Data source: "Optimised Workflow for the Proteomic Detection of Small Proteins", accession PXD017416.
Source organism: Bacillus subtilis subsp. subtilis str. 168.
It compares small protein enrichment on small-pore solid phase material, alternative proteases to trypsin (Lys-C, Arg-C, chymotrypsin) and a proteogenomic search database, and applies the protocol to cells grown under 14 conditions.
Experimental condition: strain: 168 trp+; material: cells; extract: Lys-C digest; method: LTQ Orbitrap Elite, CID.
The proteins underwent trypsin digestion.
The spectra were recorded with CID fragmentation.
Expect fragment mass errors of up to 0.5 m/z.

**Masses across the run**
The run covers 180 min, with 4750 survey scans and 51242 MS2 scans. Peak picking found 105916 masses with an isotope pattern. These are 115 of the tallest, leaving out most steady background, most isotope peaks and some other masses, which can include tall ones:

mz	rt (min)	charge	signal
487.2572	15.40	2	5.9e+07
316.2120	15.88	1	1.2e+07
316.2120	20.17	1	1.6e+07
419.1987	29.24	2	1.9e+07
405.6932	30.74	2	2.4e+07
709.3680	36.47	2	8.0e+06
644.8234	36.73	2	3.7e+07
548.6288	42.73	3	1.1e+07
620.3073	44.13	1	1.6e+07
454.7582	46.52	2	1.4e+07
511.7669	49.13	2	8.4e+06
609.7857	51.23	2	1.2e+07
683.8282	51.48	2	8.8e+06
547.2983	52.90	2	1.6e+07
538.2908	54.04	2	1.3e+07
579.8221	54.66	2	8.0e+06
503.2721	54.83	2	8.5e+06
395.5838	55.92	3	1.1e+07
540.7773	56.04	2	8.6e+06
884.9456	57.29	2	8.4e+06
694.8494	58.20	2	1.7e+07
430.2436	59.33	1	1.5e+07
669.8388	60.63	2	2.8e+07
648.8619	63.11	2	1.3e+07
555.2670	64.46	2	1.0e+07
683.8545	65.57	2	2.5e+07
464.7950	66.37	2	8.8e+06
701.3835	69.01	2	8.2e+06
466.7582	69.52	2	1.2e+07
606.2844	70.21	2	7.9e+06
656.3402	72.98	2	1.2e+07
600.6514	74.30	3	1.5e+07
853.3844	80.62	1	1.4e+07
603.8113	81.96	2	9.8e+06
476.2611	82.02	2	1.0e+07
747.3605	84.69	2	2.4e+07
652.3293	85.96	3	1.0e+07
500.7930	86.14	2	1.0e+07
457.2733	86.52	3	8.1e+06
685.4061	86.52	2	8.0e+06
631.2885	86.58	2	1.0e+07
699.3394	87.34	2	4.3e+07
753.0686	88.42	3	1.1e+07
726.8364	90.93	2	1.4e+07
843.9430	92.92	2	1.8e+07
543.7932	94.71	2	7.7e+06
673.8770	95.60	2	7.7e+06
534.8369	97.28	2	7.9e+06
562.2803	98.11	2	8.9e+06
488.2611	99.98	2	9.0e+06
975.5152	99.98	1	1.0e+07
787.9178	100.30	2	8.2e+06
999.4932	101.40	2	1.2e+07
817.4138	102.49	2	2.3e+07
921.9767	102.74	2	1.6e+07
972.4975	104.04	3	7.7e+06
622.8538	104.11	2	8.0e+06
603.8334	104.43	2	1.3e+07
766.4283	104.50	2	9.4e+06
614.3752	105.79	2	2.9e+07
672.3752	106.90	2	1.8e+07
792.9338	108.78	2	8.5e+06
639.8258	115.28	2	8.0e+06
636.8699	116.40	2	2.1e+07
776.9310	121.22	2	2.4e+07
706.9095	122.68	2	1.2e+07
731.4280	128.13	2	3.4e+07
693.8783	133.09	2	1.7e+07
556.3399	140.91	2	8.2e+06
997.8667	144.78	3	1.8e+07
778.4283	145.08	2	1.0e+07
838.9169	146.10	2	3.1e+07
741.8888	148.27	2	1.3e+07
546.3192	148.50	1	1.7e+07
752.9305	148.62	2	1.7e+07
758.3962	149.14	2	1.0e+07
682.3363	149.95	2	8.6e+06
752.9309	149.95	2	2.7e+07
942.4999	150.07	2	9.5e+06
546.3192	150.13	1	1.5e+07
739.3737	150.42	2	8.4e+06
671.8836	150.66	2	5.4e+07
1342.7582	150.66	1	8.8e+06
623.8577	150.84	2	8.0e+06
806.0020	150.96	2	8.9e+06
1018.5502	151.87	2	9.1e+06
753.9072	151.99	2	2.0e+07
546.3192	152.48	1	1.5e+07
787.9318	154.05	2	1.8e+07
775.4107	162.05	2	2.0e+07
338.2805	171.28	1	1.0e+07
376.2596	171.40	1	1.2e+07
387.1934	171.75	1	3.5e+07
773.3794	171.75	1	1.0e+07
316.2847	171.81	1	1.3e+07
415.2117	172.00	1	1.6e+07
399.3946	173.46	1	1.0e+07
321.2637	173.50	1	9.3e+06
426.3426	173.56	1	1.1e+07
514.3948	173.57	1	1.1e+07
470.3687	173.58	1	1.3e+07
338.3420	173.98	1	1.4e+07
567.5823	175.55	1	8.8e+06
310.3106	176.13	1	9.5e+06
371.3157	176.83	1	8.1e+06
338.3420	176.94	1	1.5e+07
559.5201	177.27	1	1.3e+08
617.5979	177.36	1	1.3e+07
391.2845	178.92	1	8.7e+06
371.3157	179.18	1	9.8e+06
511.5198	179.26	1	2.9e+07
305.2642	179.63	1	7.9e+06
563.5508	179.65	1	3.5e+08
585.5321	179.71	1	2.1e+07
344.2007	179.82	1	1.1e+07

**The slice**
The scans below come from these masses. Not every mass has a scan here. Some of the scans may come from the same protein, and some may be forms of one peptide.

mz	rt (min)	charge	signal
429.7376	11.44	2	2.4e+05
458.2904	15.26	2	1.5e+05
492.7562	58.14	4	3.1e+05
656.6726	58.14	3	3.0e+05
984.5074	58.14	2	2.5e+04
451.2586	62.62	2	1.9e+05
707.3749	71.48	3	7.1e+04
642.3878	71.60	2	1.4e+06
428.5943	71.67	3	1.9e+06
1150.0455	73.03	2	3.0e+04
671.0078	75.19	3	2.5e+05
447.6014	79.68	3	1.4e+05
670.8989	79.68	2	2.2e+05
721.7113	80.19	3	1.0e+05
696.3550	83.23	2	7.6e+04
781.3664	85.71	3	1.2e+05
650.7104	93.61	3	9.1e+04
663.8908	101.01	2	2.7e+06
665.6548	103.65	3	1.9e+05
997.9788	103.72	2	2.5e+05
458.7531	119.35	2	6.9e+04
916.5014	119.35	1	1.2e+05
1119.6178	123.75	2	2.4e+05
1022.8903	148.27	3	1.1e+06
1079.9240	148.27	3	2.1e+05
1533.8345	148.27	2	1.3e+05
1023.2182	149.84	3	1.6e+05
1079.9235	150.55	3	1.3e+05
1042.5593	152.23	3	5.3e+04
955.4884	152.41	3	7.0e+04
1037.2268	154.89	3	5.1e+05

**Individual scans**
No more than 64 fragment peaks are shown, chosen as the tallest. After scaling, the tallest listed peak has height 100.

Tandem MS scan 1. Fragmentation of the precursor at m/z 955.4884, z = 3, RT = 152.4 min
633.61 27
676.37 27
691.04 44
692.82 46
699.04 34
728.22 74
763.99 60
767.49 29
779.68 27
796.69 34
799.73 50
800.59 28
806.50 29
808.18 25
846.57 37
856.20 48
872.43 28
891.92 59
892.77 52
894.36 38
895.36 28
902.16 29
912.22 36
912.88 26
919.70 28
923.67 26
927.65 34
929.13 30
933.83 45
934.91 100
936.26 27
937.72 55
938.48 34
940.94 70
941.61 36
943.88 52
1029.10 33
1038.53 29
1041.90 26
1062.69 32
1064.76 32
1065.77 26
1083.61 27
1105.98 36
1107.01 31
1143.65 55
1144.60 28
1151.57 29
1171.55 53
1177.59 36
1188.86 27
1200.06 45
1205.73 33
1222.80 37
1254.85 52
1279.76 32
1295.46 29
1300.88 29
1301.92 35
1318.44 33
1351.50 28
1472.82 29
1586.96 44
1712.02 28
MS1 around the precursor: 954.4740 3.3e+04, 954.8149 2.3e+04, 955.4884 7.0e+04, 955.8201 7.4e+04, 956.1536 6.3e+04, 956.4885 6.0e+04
Marked peaks:
mz,ion
894.36,y7
1064.76,y9
1222.80,y11
1279.76,y12
1254.85,y23++
1300.88,b11
1472.82,b13
872.43,b16++
1295.46,b24++
1038.53,b9-H2O
1065.77,y9 M+1
Match: [+43.0058]-ILSNNEVRSMITALGTGIGEDFNLEK [very low]
From: DNA gyrase subunit B (gyrB, P05652), if the peptide is right

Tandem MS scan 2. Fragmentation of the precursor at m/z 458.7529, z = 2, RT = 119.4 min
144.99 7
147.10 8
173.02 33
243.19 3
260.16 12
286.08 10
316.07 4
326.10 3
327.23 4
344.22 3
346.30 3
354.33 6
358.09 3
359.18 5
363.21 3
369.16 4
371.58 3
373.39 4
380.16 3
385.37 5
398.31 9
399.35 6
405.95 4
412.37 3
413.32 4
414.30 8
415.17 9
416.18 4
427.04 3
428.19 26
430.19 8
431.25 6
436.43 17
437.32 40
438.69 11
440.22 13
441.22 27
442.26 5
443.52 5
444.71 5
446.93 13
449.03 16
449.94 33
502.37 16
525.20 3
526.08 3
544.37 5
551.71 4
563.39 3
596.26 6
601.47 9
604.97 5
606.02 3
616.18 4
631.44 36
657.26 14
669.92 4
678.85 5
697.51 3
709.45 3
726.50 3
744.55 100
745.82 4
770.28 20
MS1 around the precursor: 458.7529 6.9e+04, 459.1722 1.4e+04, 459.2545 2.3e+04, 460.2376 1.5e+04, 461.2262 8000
Marked peaks:
mz,ion
147.10,y1
260.16,y2
373.39,y3
502.37,y4
631.44,y5
744.55,y6
173.02,b1
286.08,b2
415.17,b3
657.26,b5
770.28,b6
243.19,y2-NH3
726.50,y6-H2O
144.99,a1
449.94,precursor-H2O++
Match: [+43.0058]-ELEELLK [high]
From: DNA gyrase subunit B (gyrB, P05652) (or a close relative)

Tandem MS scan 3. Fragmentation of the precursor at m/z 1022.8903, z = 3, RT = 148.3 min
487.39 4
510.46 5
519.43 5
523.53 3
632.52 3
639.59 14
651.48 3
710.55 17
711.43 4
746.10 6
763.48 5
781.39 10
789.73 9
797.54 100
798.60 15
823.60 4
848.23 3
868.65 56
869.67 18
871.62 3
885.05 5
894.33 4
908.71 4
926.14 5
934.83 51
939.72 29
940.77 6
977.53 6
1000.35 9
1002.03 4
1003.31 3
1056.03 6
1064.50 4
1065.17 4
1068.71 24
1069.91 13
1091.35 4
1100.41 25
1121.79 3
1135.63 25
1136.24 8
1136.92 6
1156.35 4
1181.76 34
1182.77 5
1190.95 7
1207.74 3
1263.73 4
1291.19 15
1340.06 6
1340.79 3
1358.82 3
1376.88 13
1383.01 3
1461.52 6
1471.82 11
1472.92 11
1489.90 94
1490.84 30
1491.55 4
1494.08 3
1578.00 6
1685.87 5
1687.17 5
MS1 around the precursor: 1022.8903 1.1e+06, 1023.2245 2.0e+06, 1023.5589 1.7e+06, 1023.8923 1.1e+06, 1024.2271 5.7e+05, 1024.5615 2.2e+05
Marked peaks:
mz,ion
487.39,y4
797.54,y7
868.65,y8
939.72,y9
1068.71,y10
1181.76,y11
1578.00,y15
789.73,y15++
977.53,b9
1263.73,b12
1376.88,b13
1489.90,b14
1685.87,b16
1000.35,b19++
1100.41,b21++
1135.63,b22++
1358.82,b13-H2O
1471.82,b14-H2O
885.05,b17-H2O++
934.83,b18-H2O++
798.60,y7 M+1
869.67,y8 M+1
940.77,y9 M+1
1182.77,y11 M+1
1472.92,b14-H2O M+1
1490.84,b14 M+1
Match: IGMTQVFAENGDLIPVTVIEAAPNVVLQK [very high]
From: Large ribosomal subunit protein uL3 (rplC, P42920)

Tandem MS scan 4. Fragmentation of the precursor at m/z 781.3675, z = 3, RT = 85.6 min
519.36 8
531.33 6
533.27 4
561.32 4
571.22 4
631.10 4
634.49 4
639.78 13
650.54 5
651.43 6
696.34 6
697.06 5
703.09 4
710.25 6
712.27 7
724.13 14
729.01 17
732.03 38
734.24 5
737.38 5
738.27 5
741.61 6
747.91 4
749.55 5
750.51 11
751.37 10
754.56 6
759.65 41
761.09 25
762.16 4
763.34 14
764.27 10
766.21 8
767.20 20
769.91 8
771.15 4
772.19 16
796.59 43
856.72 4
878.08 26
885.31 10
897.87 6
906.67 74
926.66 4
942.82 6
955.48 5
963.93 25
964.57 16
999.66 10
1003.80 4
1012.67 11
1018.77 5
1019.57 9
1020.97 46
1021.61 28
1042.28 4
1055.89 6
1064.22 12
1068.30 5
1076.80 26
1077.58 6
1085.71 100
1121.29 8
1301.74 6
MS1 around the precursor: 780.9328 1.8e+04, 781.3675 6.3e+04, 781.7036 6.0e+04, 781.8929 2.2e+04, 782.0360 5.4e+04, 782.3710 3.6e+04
Marked peaks:
mz,ion
519.36,y8++
639.78,y10++
696.34,y11++
732.03,y12++
796.59,y13++
878.08,y14++
906.67,y15++
963.93,y16++
1020.97,y17++
1085.71,y18++
724.13,y18+++
1121.29,y19++
1064.22,b10
1012.67,b18++
1019.57,y8-H2O
571.22,b6-NH3
734.24,b7-NH3
Match: TAENDGYEAIQLGFDDKREK[+43.0058] [moderate]; else TAENDGYEAIQLGFDDK[+43.0058]REK [very low]
From: Large ribosomal subunit protein uL3 (rplC, P42920), if the peptide is right

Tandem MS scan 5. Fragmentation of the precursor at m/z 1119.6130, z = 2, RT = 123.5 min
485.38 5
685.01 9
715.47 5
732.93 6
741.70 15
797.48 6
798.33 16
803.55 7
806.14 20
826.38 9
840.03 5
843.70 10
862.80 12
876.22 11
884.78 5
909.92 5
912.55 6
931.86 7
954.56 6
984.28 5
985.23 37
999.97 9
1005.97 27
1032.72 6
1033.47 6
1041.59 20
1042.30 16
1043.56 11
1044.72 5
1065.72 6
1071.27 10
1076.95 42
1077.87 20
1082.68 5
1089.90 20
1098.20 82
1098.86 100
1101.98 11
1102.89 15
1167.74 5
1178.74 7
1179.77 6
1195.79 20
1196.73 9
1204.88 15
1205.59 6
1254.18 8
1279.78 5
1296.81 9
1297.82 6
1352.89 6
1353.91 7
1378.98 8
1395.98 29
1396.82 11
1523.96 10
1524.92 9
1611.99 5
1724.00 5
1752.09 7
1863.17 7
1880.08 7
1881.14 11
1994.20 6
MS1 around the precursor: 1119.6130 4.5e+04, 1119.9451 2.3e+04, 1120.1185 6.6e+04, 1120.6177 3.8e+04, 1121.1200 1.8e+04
Marked peaks:
mz,ion
715.47,y6
843.70,y7
1043.56,y9
985.23,y18++
1041.59,y19++
954.56,b9
1082.68,b10
1195.79,b11
1296.81,b12
1523.96,b14
876.22,b16++
1880.08,b17
1032.72,y19-H2O++
1065.72,b10-NH3
1178.74,b11-NH3
1279.78,b12-NH3
1378.98,b13-NH3
1863.17,b17-NH3
797.48,a8
1167.74,a11
1395.98,b13 or y12-H2O
1044.72,y9 M+1
1179.77,b11-NH3 M+1
1196.73,b11 M+1
1297.82,b12 M+1
1524.92,b14 M+1
Match: [+43.0058]-LLPGRMGGEQITVQNLEIVK [moderate]
From: Large ribosomal subunit protein uL3 (rplC, P42920), if the peptide is right

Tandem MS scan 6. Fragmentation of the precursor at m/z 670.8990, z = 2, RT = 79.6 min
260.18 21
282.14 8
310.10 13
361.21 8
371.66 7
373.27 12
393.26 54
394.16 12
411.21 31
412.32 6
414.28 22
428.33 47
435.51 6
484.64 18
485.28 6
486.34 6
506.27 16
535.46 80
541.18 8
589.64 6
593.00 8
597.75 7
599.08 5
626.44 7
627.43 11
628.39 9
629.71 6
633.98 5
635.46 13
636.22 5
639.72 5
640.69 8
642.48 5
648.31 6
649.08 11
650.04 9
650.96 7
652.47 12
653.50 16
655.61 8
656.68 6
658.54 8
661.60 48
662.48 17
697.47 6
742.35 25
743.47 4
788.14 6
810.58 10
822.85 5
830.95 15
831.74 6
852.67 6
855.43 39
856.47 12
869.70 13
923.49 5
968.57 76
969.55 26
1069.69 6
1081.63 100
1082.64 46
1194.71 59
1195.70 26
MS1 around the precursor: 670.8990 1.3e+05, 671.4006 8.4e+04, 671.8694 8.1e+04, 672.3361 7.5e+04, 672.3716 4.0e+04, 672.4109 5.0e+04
Marked peaks:
mz,ion
260.18,y2
373.27,y3
486.34,y4
869.70,y7
435.51,y7++
1069.69,y9
535.46,y9++
593.00,y10++
742.35,b6
855.43,b7
428.33,b7++
968.57,b8
1081.63,b9
1194.71,b10
852.67,y7-NH3
661.60,precursor-H2O++
743.47,b6 M+1
856.47,b7 M+1
969.55,b8 M+1
1082.64,b9 M+1
1195.70,b10 M+1
Match: [+57.0215]-VDAERNLLLIK [high]
From: Large ribosomal subunit protein uL3 (rplC, P42920)

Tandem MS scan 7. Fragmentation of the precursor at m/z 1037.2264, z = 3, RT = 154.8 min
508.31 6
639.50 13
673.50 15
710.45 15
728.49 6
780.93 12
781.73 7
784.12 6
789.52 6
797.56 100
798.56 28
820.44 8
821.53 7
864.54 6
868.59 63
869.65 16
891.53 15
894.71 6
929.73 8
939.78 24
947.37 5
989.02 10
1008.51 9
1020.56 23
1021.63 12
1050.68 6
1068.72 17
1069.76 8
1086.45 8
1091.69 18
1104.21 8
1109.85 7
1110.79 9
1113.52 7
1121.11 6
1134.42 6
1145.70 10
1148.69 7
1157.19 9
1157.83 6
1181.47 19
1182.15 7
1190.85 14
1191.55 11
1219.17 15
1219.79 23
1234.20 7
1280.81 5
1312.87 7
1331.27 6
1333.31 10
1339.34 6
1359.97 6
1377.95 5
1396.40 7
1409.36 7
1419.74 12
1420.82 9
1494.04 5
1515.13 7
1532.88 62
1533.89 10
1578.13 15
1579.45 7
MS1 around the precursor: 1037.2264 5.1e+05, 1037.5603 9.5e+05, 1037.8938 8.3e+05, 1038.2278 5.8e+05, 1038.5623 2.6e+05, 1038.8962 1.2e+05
Relative to scan 3, this peptide measures about 43.01 Da heavier. The peaks in common include scan 3's y7, y8, y9, y10, y15 and y15++. Shifted by that mass, divided by the ion's charge: scan 3's b9 to 1020.56, b13 to 1419.74, b14 to 1532.88, b22++ to 1157.19.
Marked peaks:
mz,ion
797.56,y7
868.59,y8
939.78,y9
1068.72,y10
1280.81,y12
1578.13,y15
789.52,y15++
989.02,y19++
1145.70,y22++
1219.17,y23++
673.50,b6
820.44,b7
891.53,b8
1020.56,b9
1191.55,b11
1419.74,b13
710.45,b13++
1532.88,b14
1157.19,b22++
1050.68,y10-H2O
1409.36,b27-H2O++
798.56,y7 M+1
869.65,y8 M+1
1069.76,y10 M+1
1420.82,b13 M+1
1533.89,b14 M+1
Match: [+43.0058]-IGMTQVFAENGDLIPVTVIEAAPNVVLQK [moderate]
From: Large ribosomal subunit protein uL3 (rplC, P42920), if the peptide is right

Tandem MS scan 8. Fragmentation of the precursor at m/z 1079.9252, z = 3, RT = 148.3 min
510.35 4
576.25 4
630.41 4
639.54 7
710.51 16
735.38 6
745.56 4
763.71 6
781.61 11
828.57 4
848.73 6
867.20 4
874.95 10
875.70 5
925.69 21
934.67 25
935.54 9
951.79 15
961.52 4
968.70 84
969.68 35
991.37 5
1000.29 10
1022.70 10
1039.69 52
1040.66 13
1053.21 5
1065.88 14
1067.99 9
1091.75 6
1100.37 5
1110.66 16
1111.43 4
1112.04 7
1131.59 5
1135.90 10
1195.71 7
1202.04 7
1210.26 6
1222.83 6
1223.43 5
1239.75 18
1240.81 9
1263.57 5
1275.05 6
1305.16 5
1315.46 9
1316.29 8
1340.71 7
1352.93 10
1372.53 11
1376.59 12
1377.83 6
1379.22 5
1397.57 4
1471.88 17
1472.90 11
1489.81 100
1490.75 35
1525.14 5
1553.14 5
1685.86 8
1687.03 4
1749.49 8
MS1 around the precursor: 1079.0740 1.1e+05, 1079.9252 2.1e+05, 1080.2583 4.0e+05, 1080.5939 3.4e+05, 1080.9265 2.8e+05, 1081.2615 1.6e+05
Marked peaks:
mz,ion
968.70,y8
1039.69,y9
1110.66,y10
1239.75,y11
1352.93,y12
874.95,y16++
1195.71,y22++
630.41,b6
1263.57,b12
1376.59,b13
1489.81,b14
1685.86,b16
1000.29,b19++
1100.37,b21++
1135.90,b22++
1022.70,y9-NH3
1131.59,b11-NH3
1471.88,b14-H2O
934.67,b18-H2O++
969.68,y8 M+1
1040.66,y9 M+1
1240.81,y11 M+1
1472.90,b14-H2O M+1
1490.75,b14 M+1
1687.03,b16 M+1
Match: IGMTQVFAENGDLIPVTVIEAAPNVVLQK[+43.0058]K [low]
From: Large ribosomal subunit protein uL3 (rplC, P42920), if the peptide is right

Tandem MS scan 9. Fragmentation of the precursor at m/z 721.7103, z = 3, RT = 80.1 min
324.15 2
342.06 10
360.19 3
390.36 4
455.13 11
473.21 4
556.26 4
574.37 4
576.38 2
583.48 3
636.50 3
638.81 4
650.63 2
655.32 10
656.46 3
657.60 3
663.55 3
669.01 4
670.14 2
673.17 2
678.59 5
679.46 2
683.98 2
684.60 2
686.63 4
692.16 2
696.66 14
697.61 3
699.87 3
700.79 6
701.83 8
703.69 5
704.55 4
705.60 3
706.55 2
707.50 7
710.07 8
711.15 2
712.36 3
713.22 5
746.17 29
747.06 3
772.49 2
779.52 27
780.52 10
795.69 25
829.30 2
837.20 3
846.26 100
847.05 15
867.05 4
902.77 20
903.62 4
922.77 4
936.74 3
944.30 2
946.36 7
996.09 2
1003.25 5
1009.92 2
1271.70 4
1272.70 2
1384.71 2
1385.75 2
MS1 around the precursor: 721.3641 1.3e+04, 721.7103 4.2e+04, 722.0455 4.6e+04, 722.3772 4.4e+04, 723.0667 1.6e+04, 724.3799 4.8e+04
Marked peaks:
mz,ion
583.48,y5
779.52,y7
390.36,y7++
638.81,y12++
696.66,y13++
746.17,y14++
795.69,y15++
846.26,y16++
902.77,y17++
1003.25,y19++
360.19,b3
473.21,b4
574.37,b5
772.49,b7
1271.70,b12
636.50,b12++
1384.71,b13
455.13,b4-H2O
556.26,b5-H2O
655.32,b6-H2O
342.06,b3-H2O or y6++
656.46,b6-H2O M+1
780.52,y7 M+1
1272.70,b12 M+1
1385.75,b13 M+1
Match: [+43.0058]-DNSITVVDNGRGIPVGIHEK [high]
From: DNA gyrase subunit B (gyrB, P05652)

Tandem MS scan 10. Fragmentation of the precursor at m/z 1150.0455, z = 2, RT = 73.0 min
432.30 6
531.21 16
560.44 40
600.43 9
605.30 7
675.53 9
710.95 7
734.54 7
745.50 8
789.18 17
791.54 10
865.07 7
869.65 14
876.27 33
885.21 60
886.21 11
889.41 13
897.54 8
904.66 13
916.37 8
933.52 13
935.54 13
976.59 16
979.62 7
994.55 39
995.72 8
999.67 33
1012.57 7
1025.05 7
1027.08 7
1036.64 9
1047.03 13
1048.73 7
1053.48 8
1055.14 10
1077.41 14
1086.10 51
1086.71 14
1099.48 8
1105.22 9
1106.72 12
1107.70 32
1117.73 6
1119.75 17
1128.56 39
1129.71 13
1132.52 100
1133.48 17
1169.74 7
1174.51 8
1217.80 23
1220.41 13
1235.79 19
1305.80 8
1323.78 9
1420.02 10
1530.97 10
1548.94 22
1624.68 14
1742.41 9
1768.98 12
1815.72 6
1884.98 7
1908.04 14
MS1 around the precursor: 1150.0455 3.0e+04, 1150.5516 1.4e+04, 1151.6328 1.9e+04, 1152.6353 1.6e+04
Marked peaks:
mz,ion
432.30,y3
560.44,y4
675.53,y5
994.55,y8
1107.70,y9
1235.79,y10
1420.02,y12
1548.94,y13
1768.98,y15
885.21,y15++
999.67,y17++
1099.48,y19++
531.21,b5
1305.80,b12
1624.68,b15
1012.57,b18++
1077.41,b19++
976.59,y8-H2O
1217.80,y10-H2O
1530.97,y13-H2O
876.27,y15-H2O++
1055.14,y18-H2O++
734.54,b7-NH3
933.52,b9-H2O
1174.51,b11-H2O
995.72,y8 M+1
Match: TAENDGYEAIQLGFDDKREK [very high]
From: Large ribosomal subunit protein uL3 (rplC, P42920)

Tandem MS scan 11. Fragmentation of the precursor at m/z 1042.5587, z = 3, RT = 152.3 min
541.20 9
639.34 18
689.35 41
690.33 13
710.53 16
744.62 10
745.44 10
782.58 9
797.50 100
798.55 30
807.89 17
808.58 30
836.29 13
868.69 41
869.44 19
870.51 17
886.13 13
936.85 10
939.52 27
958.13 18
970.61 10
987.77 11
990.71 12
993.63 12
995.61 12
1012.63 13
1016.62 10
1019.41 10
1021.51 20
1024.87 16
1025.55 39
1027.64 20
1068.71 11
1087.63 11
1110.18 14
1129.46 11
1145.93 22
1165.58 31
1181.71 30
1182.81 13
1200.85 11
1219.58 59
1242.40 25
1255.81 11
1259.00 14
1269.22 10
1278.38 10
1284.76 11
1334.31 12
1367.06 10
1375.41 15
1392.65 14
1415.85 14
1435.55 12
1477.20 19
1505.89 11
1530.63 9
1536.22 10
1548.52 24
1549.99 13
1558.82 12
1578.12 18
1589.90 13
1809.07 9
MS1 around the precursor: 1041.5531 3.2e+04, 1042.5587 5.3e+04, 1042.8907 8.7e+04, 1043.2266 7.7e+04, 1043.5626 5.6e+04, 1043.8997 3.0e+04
Marked peaks:
mz,ion
797.50,y7
868.69,y8
939.52,y9
1068.71,y10
1181.71,y11
1578.12,y15
1110.18,y21++
1145.93,y22++
1219.58,y23++
689.35,b6
836.29,b7
1435.55,b13
1129.46,b21++
1165.58,b22++
1019.41,b9-NH3
690.33,b6 M+1
798.55,y7 M+1
1182.81,y11 M+1
Match: [+43.0058]-IGM[+15.9949]TQVFAENGDLIPVTVIEAAPNVVLQK [very low]
From: Large ribosomal subunit protein uL3 (rplC, P42920), if the peptide is right

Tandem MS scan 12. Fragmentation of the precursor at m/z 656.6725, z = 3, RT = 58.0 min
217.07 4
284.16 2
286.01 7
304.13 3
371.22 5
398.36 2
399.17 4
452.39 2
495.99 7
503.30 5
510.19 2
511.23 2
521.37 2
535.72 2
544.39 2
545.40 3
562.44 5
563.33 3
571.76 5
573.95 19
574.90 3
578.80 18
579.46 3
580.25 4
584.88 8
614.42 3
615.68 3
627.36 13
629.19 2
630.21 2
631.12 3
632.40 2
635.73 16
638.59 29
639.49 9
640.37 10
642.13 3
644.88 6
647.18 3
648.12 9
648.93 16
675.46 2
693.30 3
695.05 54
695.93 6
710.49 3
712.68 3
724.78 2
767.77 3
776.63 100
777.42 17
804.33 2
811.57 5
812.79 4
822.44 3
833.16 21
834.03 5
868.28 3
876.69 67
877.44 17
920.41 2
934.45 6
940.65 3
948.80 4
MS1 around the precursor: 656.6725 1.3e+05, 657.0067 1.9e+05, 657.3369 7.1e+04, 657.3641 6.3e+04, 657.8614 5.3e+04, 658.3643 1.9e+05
Marked peaks:
mz,ion
503.30,y4
495.99,y8++
545.40,y9++
573.95,y10++
638.59,y11++
695.05,y12++
776.63,y13++
833.16,y14++
876.69,y15++
584.88,y15+++
217.07,b2
304.13,b3
580.25,b5
693.30,b6
822.44,b7
578.80,y15-H2O+++
399.17,b4-H2O
Match: TDSLYIEGVSERDVRTK [very high]
From: DNA-directed RNA polymerase subunit epsilon (rpoY, O31718)

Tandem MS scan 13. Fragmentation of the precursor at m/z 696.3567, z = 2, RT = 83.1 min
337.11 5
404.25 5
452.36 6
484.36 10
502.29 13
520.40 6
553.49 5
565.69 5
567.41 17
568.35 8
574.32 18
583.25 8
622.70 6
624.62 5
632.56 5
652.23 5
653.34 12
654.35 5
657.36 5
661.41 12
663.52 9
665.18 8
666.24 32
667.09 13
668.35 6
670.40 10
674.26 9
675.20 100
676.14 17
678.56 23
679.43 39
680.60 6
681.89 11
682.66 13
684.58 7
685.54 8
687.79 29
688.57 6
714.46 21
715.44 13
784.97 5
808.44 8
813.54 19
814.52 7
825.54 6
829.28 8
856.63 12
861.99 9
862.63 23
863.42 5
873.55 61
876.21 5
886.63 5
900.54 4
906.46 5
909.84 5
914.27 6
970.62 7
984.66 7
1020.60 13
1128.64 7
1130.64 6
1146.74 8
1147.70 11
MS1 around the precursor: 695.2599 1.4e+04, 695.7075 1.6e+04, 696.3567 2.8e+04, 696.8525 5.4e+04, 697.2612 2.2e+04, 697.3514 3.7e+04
Marked peaks:
mz,ion
404.25,y3
567.41,y4
714.46,y5
813.54,y6
984.66,y7
1147.70,y8
574.32,y8++
678.56,b5
825.54,b6
1130.64,y8-NH3
661.41,b5-NH3
808.44,b6-NH3
970.62,b7-H2O
687.79,precursor-H2O++
568.35,y4 M+1
814.52,y6 M+1
Match: MIYK[+43.0058]VFYQEK [high]
From: DNA-directed RNA polymerase subunit epsilon (rpoY, O31718)

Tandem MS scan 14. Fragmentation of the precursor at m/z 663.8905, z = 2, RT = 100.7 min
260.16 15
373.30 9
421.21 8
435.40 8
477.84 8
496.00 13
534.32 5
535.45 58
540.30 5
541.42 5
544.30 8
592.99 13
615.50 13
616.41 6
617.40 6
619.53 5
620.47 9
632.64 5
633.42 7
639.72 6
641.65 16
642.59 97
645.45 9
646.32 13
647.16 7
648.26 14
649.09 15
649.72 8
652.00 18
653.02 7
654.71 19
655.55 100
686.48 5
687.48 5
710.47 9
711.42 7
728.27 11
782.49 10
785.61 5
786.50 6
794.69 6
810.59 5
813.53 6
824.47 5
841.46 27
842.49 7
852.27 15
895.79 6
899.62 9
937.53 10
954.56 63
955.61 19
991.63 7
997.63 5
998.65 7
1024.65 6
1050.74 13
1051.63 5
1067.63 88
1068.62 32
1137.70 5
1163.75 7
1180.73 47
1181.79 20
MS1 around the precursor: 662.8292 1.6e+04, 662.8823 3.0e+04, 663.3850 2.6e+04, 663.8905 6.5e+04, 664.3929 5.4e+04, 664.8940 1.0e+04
Against scan 6, the neutral mass is about 14.02 Da lighter. Recurring here: that scan's y2, y3, y7++, y9++ and y10++. Shifted by that mass, divided by the ion's charge: that scan's b6 to 728.27, b7 to 841.46, b7++ to 421.21, b8 to 954.56, b9 to 1067.63.
Marked peaks:
mz,ion
260.16,y2
373.30,y3
435.40,y7++
998.65,y8
535.45,y9++
592.99,y10++
728.27,b6
841.46,b7
421.21,b7++
954.56,b8
477.84,b8++
1067.63,b9
1180.73,b10
824.47,b7-NH3
937.53,b8-NH3
1163.75,b10-NH3
813.53,a7
842.49,b7 M+1
955.61,b8 M+1
1068.62,b9 M+1
1181.79,b10 M+1
Match: [+43.0058]-VDAERNLLLIK [high]
From: Large ribosomal subunit protein uL3 (rplC, P42920)

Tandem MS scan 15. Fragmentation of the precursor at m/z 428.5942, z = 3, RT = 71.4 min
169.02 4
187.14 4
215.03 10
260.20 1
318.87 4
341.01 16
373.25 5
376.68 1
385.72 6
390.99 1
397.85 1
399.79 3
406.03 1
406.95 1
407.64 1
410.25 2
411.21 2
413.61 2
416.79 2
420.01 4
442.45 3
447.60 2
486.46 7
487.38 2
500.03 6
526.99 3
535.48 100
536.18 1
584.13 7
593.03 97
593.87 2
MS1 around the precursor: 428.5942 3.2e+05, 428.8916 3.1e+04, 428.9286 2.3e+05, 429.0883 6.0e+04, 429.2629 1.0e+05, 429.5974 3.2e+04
Against scan 6, the neutral mass is about 57.02 Da lighter. Shared peaks include scan 6's y3, y4, y9++ and y10++. Moved by the same mass, divided by the ion's charge: scan 6's b7++ to 399.79.
Marked peaks:
mz,ion
373.25,y3
486.46,y4
500.03,y8++
535.48,y9++
593.03,y10++
215.03,b2
399.79,b7++
487.38,y4 M+1
Match: VDAERNLLLIK [very high]
From: Large ribosomal subunit protein uL3 (rplC, P42920)

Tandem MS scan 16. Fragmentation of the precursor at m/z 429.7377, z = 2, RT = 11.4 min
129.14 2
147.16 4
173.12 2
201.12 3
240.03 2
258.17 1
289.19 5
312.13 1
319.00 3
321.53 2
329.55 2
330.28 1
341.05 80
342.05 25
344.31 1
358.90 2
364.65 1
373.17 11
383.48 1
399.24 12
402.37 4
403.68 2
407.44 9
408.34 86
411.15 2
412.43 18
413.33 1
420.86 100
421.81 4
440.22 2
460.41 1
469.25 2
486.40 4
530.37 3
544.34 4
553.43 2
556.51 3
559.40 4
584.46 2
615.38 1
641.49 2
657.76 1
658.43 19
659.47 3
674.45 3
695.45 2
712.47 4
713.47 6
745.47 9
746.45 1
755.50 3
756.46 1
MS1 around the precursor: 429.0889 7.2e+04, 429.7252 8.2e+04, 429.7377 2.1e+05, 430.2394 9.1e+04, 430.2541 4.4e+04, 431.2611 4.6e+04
Marked peaks:
mz,ion
147.16,y1
373.17,y3
544.34,y4
658.43,y5
745.47,y6
201.12,b2
486.40,b4
712.47,b6
173.12,a2
420.86,precursor-H2O++
659.47,y5 M+1
746.45,y6 M+1
Match: LSNK[+43.0058]PEK [high]
From: Large ribosomal subunit protein uL3 (rplC, P42920)

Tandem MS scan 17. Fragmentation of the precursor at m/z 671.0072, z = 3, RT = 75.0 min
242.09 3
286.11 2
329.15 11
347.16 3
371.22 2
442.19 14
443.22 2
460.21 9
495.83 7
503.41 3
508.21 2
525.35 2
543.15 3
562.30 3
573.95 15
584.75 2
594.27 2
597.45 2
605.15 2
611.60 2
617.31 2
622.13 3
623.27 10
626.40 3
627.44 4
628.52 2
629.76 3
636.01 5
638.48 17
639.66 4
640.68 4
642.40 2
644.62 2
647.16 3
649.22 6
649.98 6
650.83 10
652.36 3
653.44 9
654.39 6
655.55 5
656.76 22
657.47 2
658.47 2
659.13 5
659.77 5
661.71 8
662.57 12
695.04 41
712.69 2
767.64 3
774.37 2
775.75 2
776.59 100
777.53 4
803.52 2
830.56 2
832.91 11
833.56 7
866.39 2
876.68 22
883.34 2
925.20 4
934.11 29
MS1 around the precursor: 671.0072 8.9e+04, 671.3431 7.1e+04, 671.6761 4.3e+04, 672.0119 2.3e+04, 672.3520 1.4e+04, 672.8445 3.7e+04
Relative to scan 12, this peptide measures about 43.00 Da heavier. Recurring here: scan 12's y4, y8++, y10++, y11++, y12++, y13++, y14++ and y15++. Shifted by that mass: scan 12's b3 to 347.16, b5 to 623.27.
Marked peaks:
mz,ion
503.41,y4
774.37,y6
495.83,y8++
573.95,y10++
638.48,y11++
695.04,y12++
776.59,y13++
832.91,y14++
876.68,y15++
934.11,y16++
347.16,b3
460.21,b4
623.27,b5
242.09,b2-H2O
329.15,b3-H2O
442.19,b4-H2O
443.22,b4-H2O M+1
Match: [+43.0058]-TDSLYIEGVSERDVRTK [high]
From: DNA-directed RNA polymerase subunit epsilon (rpoY, O31718)

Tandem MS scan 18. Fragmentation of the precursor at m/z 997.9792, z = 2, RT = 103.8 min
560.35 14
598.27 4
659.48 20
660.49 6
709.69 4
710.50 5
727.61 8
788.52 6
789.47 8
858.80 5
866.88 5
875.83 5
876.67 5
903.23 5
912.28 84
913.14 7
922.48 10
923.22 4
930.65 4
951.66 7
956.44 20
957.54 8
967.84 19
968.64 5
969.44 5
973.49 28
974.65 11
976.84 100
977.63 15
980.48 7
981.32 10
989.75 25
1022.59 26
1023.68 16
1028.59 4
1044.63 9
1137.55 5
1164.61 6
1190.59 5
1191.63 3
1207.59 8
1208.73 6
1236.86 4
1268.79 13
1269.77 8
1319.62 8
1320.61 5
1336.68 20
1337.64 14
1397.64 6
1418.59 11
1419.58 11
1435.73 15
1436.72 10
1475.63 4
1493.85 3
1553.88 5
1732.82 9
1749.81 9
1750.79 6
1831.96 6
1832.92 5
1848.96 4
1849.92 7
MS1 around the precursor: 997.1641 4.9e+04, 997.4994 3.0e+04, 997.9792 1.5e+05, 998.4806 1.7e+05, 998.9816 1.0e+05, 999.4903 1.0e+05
Marked peaks:
mz,ion
560.35,y5
659.48,y6
788.52,y7
951.66,y8
1022.59,y9
1137.55,y10
1268.79,y11
1397.64,y12
1553.88,y14
912.28,y16++
598.27,b5
973.49,b8
1044.63,b9
1207.59,b10
1336.68,b11
1435.73,b12
1749.81,b15
1848.96,b16
710.50,b6-NH3
956.44,b8-NH3
1190.59,b10-NH3
1319.62,b11-NH3
1732.82,b15-NH3
1831.96,b16-NH3
660.49,y6 M+1
957.54,b8-NH3 M+1
974.65,b8 M+1
1023.68,y9 M+1
1191.63,b10-NH3 M+1
1208.73,b10 M+1
1269.77,y11 M+1
1320.61,b11-NH3 M+1
1337.64,b11 M+1
1436.72,b12 M+1
1750.79,b15 M+1
1832.92,b16-NH3 M+1
Match: [+43.0058]-ELRGVEMDAYEVGQEVK [high]
From: Large ribosomal subunit protein uL3 (rplC, P42920)

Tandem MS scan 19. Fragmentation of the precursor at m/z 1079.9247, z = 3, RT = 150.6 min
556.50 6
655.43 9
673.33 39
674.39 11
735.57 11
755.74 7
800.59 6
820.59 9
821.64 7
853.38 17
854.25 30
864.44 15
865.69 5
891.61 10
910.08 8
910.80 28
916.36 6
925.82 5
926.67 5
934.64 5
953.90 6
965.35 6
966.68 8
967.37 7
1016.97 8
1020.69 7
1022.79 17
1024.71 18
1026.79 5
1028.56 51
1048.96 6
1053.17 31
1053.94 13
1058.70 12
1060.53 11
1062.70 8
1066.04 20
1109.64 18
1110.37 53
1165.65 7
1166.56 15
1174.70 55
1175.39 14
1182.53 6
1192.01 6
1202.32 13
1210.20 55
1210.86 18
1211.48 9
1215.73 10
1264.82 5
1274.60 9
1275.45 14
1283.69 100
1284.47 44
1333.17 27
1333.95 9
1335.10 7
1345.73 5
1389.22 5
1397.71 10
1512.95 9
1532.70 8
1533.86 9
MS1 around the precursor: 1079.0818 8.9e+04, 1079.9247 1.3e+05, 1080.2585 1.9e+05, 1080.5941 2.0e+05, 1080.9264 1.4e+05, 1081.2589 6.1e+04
Marked peaks:
mz,ion
755.74,y14++
853.38,y16++
910.08,y17++
966.68,y18++
1109.64,y21++
1283.69,y24++
1333.17,y25++
1512.95,y28++
673.33,b6
820.59,b7
891.61,b8
1020.69,b9
1532.70,b14
655.43,y12++ or b6-H2O
674.39,b6 M+1
1533.86,b14 M+1
Match: [+43.0058]-IGMTQVFAENGDLIPVTVIEAAPNVVLQKK [very low]
From: Large ribosomal subunit protein uL3 (rplC, P42920), if the peptide is right

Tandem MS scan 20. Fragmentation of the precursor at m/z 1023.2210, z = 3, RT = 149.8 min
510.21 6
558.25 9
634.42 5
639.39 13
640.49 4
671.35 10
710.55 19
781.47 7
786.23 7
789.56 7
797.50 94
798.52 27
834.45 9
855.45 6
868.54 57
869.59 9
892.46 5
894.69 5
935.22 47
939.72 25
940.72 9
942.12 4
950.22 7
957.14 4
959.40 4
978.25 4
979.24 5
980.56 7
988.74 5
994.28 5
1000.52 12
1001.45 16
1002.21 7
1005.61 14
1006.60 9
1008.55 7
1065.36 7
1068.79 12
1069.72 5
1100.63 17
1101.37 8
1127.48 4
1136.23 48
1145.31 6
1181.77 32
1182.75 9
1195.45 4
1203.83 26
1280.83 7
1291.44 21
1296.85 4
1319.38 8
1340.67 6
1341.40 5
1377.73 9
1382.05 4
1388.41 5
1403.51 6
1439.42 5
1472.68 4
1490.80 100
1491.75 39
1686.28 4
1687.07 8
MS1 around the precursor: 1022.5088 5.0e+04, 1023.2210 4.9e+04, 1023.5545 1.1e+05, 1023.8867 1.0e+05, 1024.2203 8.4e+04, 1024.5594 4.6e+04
Against scan 3, this peptide measures about 0.99 Da heavier. Recurring here: scan 3's b19++, b21++, y7, y8, y9, y10, y11 and y15++.
Marked peaks:
mz,ion
797.50,y7
868.54,y8
939.72,y9
1068.79,y10
1181.77,y11
1280.83,y12
1382.05,y13
789.56,y15++
988.74,y19++
1377.73,b13
1490.80,b14
1687.07,b16
1000.52,b19++
1065.36,b20++
1100.63,b21++
1136.23,b22++
1291.44,b25++
935.22,b18-H2O++
1388.41,b27-H2O++
798.52,y7 M+1
869.59,y8 M+1
940.72,y9 M+1
1069.72,y10 M+1
1182.75,y11 M+1
1491.75,b14 M+1
Match: IGMTQVFAEN[+0.9840]GDLIPVTVIEAAPNVVLQK [moderate]; else IGMTQ[+0.9840]VFAENGDLIPVTVIEAAPNVVLQK [very low]
From: Large ribosomal subunit protein uL3 (rplC, P42920)

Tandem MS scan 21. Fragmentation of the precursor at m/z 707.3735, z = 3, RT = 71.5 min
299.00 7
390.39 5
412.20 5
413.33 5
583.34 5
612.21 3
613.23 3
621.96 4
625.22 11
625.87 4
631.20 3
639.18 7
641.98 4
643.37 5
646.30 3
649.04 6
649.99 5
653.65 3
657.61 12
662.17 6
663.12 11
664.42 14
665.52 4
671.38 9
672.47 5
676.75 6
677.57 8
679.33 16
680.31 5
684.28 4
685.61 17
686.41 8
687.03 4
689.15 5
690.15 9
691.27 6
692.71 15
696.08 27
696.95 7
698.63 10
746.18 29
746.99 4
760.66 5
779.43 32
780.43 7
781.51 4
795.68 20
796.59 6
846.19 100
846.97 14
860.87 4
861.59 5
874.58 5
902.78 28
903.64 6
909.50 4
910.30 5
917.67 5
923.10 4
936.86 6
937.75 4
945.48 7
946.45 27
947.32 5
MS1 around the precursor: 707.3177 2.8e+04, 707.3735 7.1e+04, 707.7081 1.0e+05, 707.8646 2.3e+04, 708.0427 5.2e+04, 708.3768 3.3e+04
Relative to scan 9, this peptide measures about 43.01 Da lighter. Recurring here: that scan's y5, y7, y14++, y15++, y16++ and y17++.
Marked peaks:
mz,ion
583.34,y5
779.43,y7
746.18,y14++
795.68,y15++
846.19,y16++
902.78,y17++
946.45,y18++
671.38,b13++
664.42,y6-H2O
412.20,b4-H2O
665.52,y6-H2O M+1
780.43,y7 M+1
Match: DNSITVVDNGRGIPVGIHEK [very high]
From: DNA gyrase subunit B (gyrB, P05652)

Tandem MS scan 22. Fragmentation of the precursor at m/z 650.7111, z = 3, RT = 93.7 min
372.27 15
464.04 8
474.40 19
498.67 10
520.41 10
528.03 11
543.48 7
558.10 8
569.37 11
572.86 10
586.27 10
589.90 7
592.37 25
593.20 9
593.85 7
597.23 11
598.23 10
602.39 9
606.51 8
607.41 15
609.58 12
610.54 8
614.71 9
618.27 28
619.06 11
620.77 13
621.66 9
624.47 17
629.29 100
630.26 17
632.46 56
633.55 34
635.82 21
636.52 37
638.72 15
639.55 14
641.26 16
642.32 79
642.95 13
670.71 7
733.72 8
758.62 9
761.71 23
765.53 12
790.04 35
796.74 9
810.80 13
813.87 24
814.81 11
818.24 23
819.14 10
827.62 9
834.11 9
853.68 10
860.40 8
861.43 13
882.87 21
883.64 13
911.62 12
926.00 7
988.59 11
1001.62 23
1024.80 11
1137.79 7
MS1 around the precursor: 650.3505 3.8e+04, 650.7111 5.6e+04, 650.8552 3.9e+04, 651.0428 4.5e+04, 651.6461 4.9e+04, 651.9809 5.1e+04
Marked peaks:
mz,ion
372.27,y4
642.32,y7
464.04,y9++
520.41,y10++
926.00,y17++
911.62,b8
1024.80,b9
1137.79,b10
569.37,b10++
790.04,b14++
Match: VDAERNLLLIK[+43.0058]GNVPGAK [low]
From: Large ribosomal subunit protein uL3 (rplC, P42920), if the peptide is right

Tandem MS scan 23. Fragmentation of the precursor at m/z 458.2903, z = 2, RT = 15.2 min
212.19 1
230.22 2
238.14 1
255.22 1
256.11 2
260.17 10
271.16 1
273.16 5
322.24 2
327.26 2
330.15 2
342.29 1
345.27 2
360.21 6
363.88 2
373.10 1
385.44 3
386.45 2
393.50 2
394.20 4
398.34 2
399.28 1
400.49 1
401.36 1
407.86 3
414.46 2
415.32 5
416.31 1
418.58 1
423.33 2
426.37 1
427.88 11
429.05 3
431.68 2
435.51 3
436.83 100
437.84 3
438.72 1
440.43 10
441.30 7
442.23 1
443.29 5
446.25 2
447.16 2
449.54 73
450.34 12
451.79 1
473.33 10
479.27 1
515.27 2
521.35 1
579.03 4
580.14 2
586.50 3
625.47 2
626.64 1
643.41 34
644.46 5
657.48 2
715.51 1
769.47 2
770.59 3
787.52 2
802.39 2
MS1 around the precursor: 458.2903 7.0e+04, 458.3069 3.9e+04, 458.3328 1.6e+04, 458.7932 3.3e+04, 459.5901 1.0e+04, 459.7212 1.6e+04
Marked peaks:
mz,ion
360.21,y3
473.33,y4
586.50,y5
643.41,y6
273.16,b2
443.29,b4
415.32,a4
449.54,precursor-H2O++
644.46,y6 M+1
Match: [+43.0058]-TKGILGRK [low]; else TK[+43.0058]GILGRK [very low]
From: Large ribosomal subunit protein uL3 (rplC, P42920)

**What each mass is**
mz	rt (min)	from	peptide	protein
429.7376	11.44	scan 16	LSNK[+43.0058]PEK	rplC
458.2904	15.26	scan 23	[+43.0058]-TKGILGRK (site uncertain)	rplC
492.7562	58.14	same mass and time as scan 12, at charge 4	TDSLYIEGVSERDVRTK	rpoY
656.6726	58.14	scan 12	TDSLYIEGVSERDVRTK	rpoY
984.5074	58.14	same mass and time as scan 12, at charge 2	TDSLYIEGVSERDVRTK	rpoY
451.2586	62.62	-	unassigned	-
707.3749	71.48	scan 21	DNSITVVDNGRGIPVGIHEK	gyrB
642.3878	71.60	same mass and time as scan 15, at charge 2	VDAERNLLLIK	rplC
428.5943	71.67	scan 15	VDAERNLLLIK	rplC
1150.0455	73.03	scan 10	TAENDGYEAIQLGFDDKREK	rplC
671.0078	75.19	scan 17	[+43.0058]-TDSLYIEGVSERDVRTK	rpoY
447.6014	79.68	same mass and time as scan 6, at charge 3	[+57.0215]-VDAERNLLLIK	rplC
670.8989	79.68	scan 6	[+57.0215]-VDAERNLLLIK	rplC
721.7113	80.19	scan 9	[+43.0058]-DNSITVVDNGRGIPVGIHEK	gyrB
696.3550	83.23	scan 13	MIYK[+43.0058]VFYQEK	rpoY
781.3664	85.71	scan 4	TAENDGYEAIQLGFDDKREK[+43.0058] (uncertain)	rplC, if the peptide is right
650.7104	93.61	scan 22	VDAERNLLLIK[+43.0058]GNVPGAK (only a guess)	rplC, if the peptide is right
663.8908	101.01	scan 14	[+43.0058]-VDAERNLLLIK	rplC
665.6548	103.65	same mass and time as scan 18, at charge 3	[+43.0058]-ELRGVEMDAYEVGQEVK	rplC
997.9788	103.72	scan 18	[+43.0058]-ELRGVEMDAYEVGQEVK	rplC
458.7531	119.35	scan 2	[+43.0058]-ELEELLK	gyrB (or a close relative)
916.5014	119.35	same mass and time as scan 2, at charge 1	[+43.0058]-ELEELLK	gyrB (or a close relative)
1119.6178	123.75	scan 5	[+43.0058]-LLPGRMGGEQITVQNLEIVK (uncertain)	rplC, if the peptide is right
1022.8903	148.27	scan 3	IGMTQVFAENGDLIPVTVIEAAPNVVLQK	rplC
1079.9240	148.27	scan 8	IGMTQVFAENGDLIPVTVIEAAPNVVLQK[+43.0058]K (only a guess)	rplC, if the peptide is right
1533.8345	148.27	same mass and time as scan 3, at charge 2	IGMTQVFAENGDLIPVTVIEAAPNVVLQK	rplC
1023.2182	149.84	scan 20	IGMTQVFAEN[+0.9840]GDLIPVTVIEAAPNVVLQK (site uncertain)	rplC
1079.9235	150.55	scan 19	[+43.0058]-IGMTQVFAENGDLIPVTVIEAAPNVVLQKK (only a guess)	rplC, if the peptide is right
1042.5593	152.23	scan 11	[+43.0058]-IGM[+15.9949]TQVFAENGDLIPVTVIEAAPNVVLQK (only a guess)	rplC, if the peptide is right
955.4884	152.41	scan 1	[+43.0058]-ILSNNEVRSMITALGTGIGEDFNLEK (only a guess)	gyrB, if the peptide is right
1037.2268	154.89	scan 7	[+43.0058]-IGMTQVFAENGDLIPVTVIEAAPNVVLQK (uncertain)	rplC, if the peptide is right

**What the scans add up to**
- Scans 2, 9 and 21: 2 peptides of DNA gyrase subunit B (gyrB, P05652). These scans cover residues 68-87 and 554-560 of its 638 residues. 1 of the peptides could also come from a close relative. Scan 1 may belong here too.
- Scans 3, 6, 10, 14, 15, 16, 18, 20 and 23: 6 peptides of Large ribosomal subunit protein uL3 (rplC, P42920). These scans cover residues 2-38, 40-66, 82-98 and 179-189 of its 209 residues. Scans 4, 5, 7, 8, 11, 19 and 22 may belong here too.
- Scans 12, 13 and 17: 2 peptides of DNA-directed RNA polymerase subunit epsilon (rpoY, O31718). These scans cover residues 1-10 and 20-36 of its 69 residues.